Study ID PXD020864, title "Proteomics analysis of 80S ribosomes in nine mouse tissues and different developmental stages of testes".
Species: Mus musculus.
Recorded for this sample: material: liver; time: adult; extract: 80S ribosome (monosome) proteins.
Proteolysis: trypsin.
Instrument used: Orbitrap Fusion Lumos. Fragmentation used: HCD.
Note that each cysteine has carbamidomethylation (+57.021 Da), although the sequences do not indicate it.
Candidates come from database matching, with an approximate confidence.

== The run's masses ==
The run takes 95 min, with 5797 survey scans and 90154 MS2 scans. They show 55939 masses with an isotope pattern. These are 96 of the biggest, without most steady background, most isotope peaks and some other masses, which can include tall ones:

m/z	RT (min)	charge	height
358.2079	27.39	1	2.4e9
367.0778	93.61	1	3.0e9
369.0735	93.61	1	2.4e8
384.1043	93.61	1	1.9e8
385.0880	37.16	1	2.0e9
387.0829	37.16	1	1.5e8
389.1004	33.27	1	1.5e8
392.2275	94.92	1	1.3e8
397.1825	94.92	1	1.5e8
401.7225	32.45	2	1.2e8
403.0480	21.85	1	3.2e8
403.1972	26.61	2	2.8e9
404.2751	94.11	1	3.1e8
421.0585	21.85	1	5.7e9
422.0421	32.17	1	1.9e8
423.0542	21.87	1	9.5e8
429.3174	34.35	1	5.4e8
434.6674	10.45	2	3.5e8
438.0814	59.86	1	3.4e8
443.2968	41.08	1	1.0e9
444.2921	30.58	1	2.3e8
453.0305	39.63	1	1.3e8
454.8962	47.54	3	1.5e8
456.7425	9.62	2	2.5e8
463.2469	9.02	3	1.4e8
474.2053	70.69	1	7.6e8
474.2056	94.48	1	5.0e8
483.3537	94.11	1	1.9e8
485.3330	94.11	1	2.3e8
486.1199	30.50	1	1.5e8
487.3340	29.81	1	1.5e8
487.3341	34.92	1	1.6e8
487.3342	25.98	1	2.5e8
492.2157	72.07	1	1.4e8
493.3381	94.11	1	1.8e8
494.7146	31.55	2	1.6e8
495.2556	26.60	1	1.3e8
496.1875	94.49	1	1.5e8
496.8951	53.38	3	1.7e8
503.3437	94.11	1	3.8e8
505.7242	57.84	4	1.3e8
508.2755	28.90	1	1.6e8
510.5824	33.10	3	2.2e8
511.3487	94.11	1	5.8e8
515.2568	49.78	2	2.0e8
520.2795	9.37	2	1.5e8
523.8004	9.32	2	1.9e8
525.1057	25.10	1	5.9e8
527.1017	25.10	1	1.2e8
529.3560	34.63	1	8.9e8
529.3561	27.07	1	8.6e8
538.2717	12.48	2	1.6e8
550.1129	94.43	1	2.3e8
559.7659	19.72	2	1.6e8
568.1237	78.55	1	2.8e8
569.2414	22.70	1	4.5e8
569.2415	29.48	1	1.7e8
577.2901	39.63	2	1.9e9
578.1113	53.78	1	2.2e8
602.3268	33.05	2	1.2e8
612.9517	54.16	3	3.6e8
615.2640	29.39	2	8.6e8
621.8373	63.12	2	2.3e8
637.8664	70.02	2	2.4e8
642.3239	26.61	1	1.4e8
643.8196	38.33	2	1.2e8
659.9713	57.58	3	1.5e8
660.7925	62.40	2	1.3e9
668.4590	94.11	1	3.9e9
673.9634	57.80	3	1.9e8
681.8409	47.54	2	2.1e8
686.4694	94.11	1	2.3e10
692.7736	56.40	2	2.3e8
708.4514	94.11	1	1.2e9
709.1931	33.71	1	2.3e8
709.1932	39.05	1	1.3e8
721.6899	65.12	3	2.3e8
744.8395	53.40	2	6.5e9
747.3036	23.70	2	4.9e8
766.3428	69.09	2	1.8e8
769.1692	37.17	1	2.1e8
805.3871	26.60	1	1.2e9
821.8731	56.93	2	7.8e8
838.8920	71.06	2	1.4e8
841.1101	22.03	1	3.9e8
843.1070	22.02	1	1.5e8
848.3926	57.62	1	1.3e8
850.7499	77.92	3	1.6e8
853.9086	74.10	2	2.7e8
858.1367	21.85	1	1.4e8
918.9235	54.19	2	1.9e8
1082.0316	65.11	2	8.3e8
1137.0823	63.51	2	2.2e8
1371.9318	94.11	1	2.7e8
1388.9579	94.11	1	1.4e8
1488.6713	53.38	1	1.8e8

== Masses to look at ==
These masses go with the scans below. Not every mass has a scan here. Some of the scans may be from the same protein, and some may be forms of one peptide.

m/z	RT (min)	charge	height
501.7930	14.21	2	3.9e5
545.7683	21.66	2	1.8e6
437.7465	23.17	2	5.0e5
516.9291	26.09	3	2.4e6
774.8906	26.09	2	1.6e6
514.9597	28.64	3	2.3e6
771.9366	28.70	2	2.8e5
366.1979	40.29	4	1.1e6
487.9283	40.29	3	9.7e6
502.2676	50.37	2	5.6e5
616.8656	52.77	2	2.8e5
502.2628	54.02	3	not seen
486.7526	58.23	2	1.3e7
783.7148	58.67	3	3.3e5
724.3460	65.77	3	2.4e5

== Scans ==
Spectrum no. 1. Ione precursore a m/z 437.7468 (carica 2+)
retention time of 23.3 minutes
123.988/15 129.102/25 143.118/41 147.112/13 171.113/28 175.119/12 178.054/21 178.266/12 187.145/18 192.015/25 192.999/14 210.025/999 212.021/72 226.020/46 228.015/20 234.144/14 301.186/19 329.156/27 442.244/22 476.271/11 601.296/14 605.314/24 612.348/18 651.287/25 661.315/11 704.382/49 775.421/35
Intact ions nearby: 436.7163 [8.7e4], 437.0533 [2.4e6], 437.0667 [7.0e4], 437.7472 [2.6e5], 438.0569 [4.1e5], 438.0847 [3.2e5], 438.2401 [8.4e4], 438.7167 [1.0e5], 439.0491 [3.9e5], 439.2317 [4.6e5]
Rank 1: VAVEELSK [0.90]
Source protein: Ribosyldihydronicotinamide dehydrogenase [quinone] (Nqo2, Q9JI75)
Peak annotations:
y1-H2O: 129.102
a2: 143.118
y1: 147.112
b2: 171.113
y2: 234.144
y4: 476.271
y5: 605.314
y6: 704.382
y7: 775.421

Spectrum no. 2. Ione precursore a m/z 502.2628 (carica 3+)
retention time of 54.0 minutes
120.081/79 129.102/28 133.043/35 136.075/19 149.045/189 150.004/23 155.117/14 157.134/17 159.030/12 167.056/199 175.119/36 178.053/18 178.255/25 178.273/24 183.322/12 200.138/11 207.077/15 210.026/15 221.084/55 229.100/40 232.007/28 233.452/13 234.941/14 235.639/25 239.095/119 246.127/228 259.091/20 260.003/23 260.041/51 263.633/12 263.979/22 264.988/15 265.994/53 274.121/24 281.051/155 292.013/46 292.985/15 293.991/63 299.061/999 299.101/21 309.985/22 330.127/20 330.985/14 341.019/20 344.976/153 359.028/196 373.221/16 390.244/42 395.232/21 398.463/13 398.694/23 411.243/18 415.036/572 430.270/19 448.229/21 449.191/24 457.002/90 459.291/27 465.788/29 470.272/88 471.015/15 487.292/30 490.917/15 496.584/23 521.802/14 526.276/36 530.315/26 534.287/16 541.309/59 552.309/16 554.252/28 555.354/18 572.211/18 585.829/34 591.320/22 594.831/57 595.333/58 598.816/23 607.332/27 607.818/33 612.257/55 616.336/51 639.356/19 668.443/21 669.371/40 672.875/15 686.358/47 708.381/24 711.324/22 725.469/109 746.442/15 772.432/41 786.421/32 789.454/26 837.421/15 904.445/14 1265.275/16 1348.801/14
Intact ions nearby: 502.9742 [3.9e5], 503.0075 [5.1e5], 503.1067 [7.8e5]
Rank 1: CIEEAIDK(carb)LSKR [0.35]
Source protein: Glutamine synthetase (Glul, P15105), if the peptide is right
Peak annotations:
a1: 133.043
y1: 175.119
a2: 246.127
b2: 274.121
y3-NH3: 373.221
y3: 390.244
y6^2+: 395.232
y8^2+: 487.292
p-NH3^3+: 496.584
y10-H2O^2+: 607.332
y10-NH3^2+: 607.818
y10^2+: 616.336
y11^2+: 672.875
y6-NH3: 772.432
y6: 789.454

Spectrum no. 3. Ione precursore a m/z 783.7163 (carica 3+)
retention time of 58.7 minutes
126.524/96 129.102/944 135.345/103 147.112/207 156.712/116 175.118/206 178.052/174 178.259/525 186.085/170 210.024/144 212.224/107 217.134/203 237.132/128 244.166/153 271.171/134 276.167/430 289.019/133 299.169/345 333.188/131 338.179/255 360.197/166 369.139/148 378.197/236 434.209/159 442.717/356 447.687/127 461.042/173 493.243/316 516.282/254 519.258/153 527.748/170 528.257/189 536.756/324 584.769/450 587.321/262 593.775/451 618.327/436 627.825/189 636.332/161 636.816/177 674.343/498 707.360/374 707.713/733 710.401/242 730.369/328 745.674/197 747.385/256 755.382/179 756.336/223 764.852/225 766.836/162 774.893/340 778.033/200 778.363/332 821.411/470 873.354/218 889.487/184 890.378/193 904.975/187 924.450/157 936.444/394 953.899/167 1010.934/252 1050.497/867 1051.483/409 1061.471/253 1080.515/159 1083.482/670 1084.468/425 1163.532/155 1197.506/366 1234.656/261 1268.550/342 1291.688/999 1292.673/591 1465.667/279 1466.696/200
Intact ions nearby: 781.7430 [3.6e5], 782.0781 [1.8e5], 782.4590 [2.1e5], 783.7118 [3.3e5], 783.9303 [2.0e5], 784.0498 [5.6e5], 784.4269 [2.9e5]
Rank 1: (carb)-RLTGFHETSNINDFSAGVANR [0.75]
Source protein: Glutamine synthetase (Glul, P15105), if the peptide is right
Peak annotations:
y1: 175.118
int(AGVA): 299.169
y3: 360.197
b6^2+: 378.197
b7-NH3^2+: 434.209
b7^2+: 442.717
b8^2+: 493.243
y5: 516.282
b9-H2O^2+: 527.748
b9^2+: 536.756
b10-H2O^2+: 584.769
y6: 587.321
b10^2+: 593.775
b5: 618.327
y7: 674.343
b6: 755.382
b13-NH3^2+: 756.336
b13^2+: 764.852
p-NH3^3+: 778.033
p-NH3^3+ M+1: 778.363
y8: 821.411
y9: 936.444
y10: 1050.497
y14: 1465.667

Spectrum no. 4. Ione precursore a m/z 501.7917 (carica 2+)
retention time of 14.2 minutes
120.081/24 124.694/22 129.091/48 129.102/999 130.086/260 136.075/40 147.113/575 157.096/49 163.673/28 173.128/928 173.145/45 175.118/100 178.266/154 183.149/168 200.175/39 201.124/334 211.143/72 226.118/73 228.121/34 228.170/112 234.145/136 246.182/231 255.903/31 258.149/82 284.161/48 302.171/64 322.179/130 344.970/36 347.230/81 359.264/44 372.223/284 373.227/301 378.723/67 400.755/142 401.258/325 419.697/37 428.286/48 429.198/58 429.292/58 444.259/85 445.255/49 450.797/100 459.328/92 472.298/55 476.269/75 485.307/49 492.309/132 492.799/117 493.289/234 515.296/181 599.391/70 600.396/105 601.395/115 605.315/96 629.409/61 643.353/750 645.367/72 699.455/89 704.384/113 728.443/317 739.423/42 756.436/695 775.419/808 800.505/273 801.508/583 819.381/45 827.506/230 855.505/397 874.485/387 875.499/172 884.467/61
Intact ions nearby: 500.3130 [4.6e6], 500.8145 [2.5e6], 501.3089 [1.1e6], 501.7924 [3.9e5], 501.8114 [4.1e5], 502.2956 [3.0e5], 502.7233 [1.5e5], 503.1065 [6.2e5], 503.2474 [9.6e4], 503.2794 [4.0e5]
Against scan 1, the neutral mass is about 128.09 Da heavier. Shared peaks include that scan's y1, y2, y4, y5, y6 and y7.
Rank 1: KVAVEELSK [0.90]
Source protein: Ribosyldihydronicotinamide dehydrogenase [quinone] (Nqo2, Q9JI75)
Peak annotations:
y1-H2O: 129.102
y1-NH3: 130.086
y1: 147.113
a2: 200.175
b2-NH3: 211.143
b2: 228.170
y2: 234.145
y3: 347.230
int(AVEE): 429.198
y4: 476.269
p-NH3^2+: 493.289
y5: 605.315
y6: 704.384
y7: 775.419
y8: 874.485
Probable co-eluting peptide: RSTVAQLVK (2+), giving y2 246.182, y3 359.264, b4 444.259, b5 515.296, b6 643.353, b7 756.436, b8 855.505

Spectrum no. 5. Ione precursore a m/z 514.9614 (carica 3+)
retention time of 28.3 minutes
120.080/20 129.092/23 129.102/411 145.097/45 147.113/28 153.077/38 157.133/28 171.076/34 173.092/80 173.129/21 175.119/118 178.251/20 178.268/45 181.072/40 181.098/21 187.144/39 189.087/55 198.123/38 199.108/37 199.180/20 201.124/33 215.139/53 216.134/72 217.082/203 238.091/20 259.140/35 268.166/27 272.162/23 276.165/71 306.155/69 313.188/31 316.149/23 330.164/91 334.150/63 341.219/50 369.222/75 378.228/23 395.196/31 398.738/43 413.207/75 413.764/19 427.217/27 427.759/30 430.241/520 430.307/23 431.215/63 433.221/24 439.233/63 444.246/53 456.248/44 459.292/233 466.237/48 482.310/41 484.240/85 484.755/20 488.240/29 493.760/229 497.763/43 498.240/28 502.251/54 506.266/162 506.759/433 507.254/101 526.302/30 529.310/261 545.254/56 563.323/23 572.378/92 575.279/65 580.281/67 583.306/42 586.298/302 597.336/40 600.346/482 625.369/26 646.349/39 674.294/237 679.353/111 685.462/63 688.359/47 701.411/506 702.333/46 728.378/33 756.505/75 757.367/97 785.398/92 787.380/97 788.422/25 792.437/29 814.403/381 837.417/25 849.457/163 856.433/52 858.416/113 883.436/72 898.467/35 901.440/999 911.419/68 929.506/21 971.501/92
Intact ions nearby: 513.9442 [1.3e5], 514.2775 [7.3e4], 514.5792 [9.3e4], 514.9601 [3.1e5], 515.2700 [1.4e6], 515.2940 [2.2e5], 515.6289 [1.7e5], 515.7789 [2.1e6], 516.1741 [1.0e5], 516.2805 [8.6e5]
Rank 1: RVCEEIAIIPSKK [0.90]
Source protein: Small ribosomal subunit protein eS17 (Rps17, P63276)
Peak annotations:
b2-NH3^2+: 120.080
y1-H2O: 129.102
y1: 147.113
y4: 459.292
b4: 545.254
y5: 572.378
b5: 674.294
y6: 685.462
y7: 756.505
b6: 787.380
b7: 858.416
b8: 971.501
Probable co-eluting peptide: TDLTAVPASR (2+), giving y1 175.119, b2 217.082, b3 330.164, y4 430.241, b4 431.215, b5 502.251, y5 529.310, y6 600.346, y9 929.506

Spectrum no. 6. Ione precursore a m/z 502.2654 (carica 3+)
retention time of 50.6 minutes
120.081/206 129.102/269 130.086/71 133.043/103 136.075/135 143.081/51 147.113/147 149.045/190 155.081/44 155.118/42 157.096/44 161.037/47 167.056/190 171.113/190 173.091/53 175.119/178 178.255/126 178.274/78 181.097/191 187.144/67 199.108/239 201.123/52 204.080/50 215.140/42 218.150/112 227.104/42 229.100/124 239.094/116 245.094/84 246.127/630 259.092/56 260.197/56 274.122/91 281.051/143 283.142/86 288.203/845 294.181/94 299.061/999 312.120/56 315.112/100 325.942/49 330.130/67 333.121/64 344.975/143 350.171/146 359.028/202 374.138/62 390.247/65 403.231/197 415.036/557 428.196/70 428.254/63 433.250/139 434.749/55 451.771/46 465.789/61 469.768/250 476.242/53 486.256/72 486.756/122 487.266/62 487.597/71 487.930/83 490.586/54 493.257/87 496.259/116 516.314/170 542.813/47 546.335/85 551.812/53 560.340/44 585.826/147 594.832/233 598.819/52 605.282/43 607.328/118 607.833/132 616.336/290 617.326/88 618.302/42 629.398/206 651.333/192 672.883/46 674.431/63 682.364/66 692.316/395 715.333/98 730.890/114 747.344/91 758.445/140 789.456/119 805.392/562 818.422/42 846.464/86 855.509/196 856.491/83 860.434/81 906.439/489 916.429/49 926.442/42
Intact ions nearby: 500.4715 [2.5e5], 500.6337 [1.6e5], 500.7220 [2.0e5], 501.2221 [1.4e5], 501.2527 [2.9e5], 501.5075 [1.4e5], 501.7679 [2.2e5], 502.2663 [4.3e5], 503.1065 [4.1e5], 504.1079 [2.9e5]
Rank 1: CIEEAIDKLSK(carb)R [0.75]
Source protein: Glutamine synthetase (Glul, P15105), if the peptide is right
Peak annotations:
a1: 133.043
y1: 175.119
a2: 246.127
b2: 274.122
y3: 433.250
y7^2+: 451.771
p-H2O^3+: 496.259
y9-H2O^2+: 542.813
y4: 546.335
y9^2+: 551.812
y10-H2O^2+: 607.328
y10-H2O^2+ M+1: 607.833
y10^2+: 616.336
y11^2+: 672.883
y5: 674.431
y6: 789.456

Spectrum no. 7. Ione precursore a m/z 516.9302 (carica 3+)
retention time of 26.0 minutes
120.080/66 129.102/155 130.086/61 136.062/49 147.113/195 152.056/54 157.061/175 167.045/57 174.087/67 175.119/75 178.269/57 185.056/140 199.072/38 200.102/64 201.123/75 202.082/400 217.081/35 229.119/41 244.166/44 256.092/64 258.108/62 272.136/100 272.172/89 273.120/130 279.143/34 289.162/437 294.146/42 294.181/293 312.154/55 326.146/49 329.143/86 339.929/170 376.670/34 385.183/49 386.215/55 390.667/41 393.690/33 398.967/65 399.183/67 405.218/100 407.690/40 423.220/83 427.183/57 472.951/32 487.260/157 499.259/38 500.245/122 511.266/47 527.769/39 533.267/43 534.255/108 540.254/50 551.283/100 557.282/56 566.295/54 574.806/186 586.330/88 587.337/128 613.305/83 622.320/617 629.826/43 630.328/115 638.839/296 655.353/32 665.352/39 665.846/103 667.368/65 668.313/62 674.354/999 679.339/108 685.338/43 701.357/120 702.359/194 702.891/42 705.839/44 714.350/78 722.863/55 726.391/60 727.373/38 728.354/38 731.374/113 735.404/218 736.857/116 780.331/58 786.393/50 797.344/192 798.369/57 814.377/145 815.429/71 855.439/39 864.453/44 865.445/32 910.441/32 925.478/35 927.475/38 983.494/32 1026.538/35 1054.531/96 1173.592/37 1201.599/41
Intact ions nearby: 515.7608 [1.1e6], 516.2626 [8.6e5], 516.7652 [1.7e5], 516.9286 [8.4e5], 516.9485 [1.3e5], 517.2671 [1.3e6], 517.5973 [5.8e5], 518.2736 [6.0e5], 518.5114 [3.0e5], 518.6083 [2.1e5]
Rank 1: SNAQRQEIAQEFK [0.99]
Source protein: Annexin A5 (Anxa5, P48036)
Peak annotations:
F immonium: 120.080
y1-H2O: 129.102
y1-NH3: 130.086
y1: 147.113
a2: 174.087
b2-NH3: 185.056
int(AQ): 200.102
b2: 202.082
b3-NH3: 256.092
int(QE): 258.108
b3: 273.120
b5^2+: 279.143
y2: 294.181
int(AQE): 329.143
b7-NH3^2+: 399.183
y3-H2O: 405.218
b7^2+: 407.690
y3: 423.220
y4-H2O: 533.267
y4-NH3: 534.255
b5-NH3: 540.254
y4: 551.283
b5: 557.282
y9-NH3^2+: 566.295
y9^2+: 574.806
y5: 622.320
y10-H2O^2+: 629.826
y10-NH3^2+: 630.328
y10^2+: 638.839
y11-H2O^2+: 665.352
y11-NH3^2+: 665.846
b6-NH3: 668.313
y11^2+: 674.354
b6: 685.338
y12-NH3^2+: 722.863
y12^2+: 731.374
y6: 735.404
b7: 814.377
y7: 864.453
b8-NH3: 910.441
b8: 927.475
Probable co-eluting peptide: ESLDVTNPR (2+), giving y1 175.119, b2 217.081, y2 272.172, y3 386.215, y4 487.260, y5 586.330, y6 701.357

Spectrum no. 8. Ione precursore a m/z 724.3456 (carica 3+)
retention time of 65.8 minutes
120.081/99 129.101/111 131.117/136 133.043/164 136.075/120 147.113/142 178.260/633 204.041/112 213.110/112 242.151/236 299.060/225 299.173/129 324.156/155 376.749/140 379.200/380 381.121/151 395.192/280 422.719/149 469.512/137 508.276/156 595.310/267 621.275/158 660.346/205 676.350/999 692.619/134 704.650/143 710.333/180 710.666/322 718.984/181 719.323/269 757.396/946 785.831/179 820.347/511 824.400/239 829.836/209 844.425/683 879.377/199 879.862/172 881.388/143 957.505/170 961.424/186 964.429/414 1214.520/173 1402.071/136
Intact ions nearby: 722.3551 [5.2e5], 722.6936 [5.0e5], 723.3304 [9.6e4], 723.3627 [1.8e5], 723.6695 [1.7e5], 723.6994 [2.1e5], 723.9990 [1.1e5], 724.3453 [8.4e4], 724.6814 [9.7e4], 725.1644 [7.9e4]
Rank 1: YGCPWGVPPEAISPGNVQSR [0.90]
Source protein: Alpha-mannosidase 2 (Man2a1, P27046)
Peak annotations:
C(cam) immonium: 133.043
Y immonium: 136.075
int(PPE): 324.156
y7^2+: 379.200
b3: 381.121
int(PPEA): 395.192
y8^2+: 422.719
int(PPEAI): 508.276
int(PPEAIS): 595.310
y6: 660.346
y13^2+: 676.350
y7: 757.396
b7: 820.347
y8: 844.425
y9: 957.505
b11: 1214.520

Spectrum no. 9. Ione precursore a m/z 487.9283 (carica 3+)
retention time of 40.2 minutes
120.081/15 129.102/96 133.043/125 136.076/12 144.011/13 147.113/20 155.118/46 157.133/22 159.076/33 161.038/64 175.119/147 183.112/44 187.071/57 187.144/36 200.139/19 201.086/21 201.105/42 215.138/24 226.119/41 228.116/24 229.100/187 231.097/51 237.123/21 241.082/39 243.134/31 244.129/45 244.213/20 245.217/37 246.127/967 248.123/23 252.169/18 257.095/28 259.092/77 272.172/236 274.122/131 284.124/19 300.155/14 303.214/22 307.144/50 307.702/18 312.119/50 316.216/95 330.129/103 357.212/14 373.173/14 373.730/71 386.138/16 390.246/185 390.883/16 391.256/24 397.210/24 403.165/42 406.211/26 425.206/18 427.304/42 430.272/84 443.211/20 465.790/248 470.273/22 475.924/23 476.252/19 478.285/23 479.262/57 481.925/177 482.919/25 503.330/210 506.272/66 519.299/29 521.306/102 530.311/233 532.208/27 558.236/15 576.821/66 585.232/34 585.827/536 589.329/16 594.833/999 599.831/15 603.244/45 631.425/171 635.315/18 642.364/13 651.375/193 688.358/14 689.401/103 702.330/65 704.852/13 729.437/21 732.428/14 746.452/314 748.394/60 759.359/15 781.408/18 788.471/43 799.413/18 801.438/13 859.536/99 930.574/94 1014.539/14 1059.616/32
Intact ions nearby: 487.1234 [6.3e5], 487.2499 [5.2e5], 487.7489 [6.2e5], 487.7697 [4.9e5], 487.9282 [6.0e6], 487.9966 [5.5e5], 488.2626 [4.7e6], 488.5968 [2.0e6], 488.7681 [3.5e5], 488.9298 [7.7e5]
Rank 1: CIEEAIDKLSKR [0.99]
Source protein: Glutamine synthetase (Glul, P15105)
Peak annotations:
a1: 133.043
y1: 175.119
int(EA): 201.086
int(IE-CO): 215.138
int(EE-CO): 231.097
int(EE-H2O): 241.082
int(IE): 243.134
int(DK): 244.129
a2: 246.127
y4^2+: 252.169
int(EE): 259.092
b2: 274.122
int(AID): 300.155
y2: 303.214
y5-NH3^2+: 307.702
int(EEA-H2O): 312.119
y5^2+: 316.216
int(EEA): 330.129
int(IDK): 357.212
y6^2+: 373.730
y3: 390.246
b3: 403.165
y7^2+: 430.272
int(IEEA): 443.211
y8^2+: 465.790
p-H2O^3+: 481.925
y4: 503.330
y9-H2O^2+: 521.306
y9^2+: 530.311
b4: 532.208
b5-H2O: 585.232
y10-H2O^2+: 585.827
y10^2+: 594.833
b5: 603.244
y5: 631.425
y11-H2O^2+: 642.364
y11^2+: 651.375
y6: 746.452
y7: 859.536
y8: 930.574
y9: 1059.616
Probable co-eluting peptide: GEVGLLVCK (2+), giving y1 147.113, b2 187.071, y2 307.144, y3 406.211, y4 519.299, y6 689.401, y7 788.471

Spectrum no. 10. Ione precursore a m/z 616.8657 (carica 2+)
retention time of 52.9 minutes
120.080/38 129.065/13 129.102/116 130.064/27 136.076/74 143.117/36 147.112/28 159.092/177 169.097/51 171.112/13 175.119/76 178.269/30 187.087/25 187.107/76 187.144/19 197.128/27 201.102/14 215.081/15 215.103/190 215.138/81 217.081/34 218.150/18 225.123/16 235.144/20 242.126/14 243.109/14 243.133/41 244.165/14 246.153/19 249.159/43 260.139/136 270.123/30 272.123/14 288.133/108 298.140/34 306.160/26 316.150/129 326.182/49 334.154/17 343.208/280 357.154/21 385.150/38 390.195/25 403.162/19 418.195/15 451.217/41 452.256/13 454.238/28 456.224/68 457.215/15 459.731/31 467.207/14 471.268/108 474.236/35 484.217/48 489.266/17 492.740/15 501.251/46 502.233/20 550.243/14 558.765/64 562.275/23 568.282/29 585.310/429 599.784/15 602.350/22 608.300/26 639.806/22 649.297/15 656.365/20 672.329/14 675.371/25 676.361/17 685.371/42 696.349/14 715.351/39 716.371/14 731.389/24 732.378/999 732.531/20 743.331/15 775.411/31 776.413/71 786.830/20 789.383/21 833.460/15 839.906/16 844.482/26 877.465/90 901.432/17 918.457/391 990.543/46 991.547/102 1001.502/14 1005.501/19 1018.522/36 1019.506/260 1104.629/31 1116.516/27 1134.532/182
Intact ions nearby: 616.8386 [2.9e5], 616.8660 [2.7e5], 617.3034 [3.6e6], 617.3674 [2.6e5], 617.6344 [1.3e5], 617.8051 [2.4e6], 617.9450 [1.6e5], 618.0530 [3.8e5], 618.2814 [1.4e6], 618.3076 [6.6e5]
Rank 1: KLFLEIVNEK [0.90]
Source protein: Monoacylglycerol lipase ABHD6 (Abhd6, Q8R2Y0)
Peak annotations:
F immonium: 120.080
y1-H2O: 129.102
y1: 147.112
y3: 390.195
y4: 489.266
y5: 602.350
y6: 731.389
y7: 844.482
y8: 991.547
y9: 1104.629

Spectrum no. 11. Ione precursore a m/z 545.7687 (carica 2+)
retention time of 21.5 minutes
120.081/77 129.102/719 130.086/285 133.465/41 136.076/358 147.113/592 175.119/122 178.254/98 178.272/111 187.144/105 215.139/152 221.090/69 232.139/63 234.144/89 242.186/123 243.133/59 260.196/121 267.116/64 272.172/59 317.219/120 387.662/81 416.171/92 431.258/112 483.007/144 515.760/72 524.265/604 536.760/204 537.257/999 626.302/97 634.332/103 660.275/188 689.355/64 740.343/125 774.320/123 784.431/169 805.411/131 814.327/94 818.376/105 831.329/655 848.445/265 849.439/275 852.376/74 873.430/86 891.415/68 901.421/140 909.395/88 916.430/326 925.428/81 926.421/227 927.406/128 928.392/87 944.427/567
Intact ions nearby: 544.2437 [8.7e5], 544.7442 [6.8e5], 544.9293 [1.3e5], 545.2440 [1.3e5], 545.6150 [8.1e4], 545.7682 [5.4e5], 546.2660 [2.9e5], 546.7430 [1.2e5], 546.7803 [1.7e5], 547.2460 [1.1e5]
Rank 1: (carb)-AMREENGLK [0.85]
Source protein: Glutamine synthetase (Glul, P15105)
Peak annotations:
y1-H2O: 129.102
y1-NH3: 130.086
y1: 147.113
y2-H2O: 242.186
y2: 260.196
y3: 317.219
b6^2+: 387.662
b7^2+: 416.171
y4: 431.258
p-H2O^2+: 536.760
p-NH3^2+: 537.257
b5: 660.275
y6: 689.355
b6: 774.320
b7-NH3: 814.327
b7: 831.329
a8: 916.430
b8-H2O: 926.421
b8-NH3: 927.406
b8: 944.427

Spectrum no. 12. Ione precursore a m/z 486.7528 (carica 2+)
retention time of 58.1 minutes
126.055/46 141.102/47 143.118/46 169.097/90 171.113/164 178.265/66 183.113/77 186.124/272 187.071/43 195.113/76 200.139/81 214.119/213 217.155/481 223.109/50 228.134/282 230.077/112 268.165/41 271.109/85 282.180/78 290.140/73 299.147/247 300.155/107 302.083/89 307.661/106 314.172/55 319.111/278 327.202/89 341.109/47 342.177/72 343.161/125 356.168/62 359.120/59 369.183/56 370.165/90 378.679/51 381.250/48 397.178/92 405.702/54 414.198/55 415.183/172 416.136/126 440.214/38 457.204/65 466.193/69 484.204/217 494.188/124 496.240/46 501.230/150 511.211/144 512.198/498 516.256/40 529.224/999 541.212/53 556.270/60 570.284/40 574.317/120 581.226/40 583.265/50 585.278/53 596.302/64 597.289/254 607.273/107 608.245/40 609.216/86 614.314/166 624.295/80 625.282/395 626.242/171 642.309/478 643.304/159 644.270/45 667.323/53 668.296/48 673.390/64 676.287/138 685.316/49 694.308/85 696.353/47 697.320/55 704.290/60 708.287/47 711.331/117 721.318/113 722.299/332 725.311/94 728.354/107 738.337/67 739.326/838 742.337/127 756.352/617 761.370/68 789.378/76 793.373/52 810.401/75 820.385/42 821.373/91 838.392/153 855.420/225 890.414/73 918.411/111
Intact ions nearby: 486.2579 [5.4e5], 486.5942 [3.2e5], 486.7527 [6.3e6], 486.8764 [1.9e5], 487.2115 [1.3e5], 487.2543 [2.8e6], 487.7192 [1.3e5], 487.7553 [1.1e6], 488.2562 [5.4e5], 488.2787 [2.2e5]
Rank 1: NLVEDASPK [0.70]
Source protein: A-kinase anchor protein SPHKAP (Sphkap, Q6NSW3), if the peptide is right
Peak annotations:
a2: 200.139
b2: 228.134
y3-NH3: 314.172
b3: 327.202
a6: 614.314
b6-H2O: 624.295
b6-NH3: 625.282
b6: 642.309
b7-H2O: 711.331
y7-NH3: 728.354

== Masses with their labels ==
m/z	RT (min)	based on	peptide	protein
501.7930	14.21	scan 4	KVAVEELSK	Nqo2
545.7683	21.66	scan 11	(carb)-AMREENGLK	Glul
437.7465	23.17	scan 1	VAVEELSK	Nqo2
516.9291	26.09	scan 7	SNAQRQEIAQEFK	Anxa5
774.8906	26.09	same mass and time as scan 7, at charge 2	SNAQRQEIAQEFK	Anxa5
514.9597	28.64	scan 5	RVCEEIAIIPSKK	Rps17
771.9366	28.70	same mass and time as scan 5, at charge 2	RVCEEIAIIPSKK	Rps17
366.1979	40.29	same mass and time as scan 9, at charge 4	CIEEAIDKLSKR	Glul
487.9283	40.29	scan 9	CIEEAIDKLSKR	Glul
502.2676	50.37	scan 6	CIEEAIDKLSK(carb)R (uncertain)	Glul, if the peptide is right
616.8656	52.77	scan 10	KLFLEIVNEK	Abhd6
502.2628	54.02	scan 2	CIEEAIDK(carb)LSKR (only a guess)	Glul, if the peptide is right
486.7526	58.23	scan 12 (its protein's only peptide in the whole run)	NLVEDASPK (uncertain)	Sphkap, if the peptide is right (rests on one peptide)
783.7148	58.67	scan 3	(carb)-RLTGFHETSNINDFSAGVANR (uncertain)	Glul, if the peptide is right
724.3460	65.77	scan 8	YGCPWGVPPEAISPGNVQSR	Man2a1

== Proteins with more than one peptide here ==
- Scans 1 and 4: 2 peptides of Ribosyldihydronicotinamide dehydrogenase [quinone] (Nqo2, Q9JI75). These scans cover residues 24-32 of its 231 residues.
- Scans 9 and 11: 2 peptides of Glutamine synthetase (Glul, P15105). These scans cover residues 260-280 of its 373 residues. Scans 2, 3 and 6 may belong here too.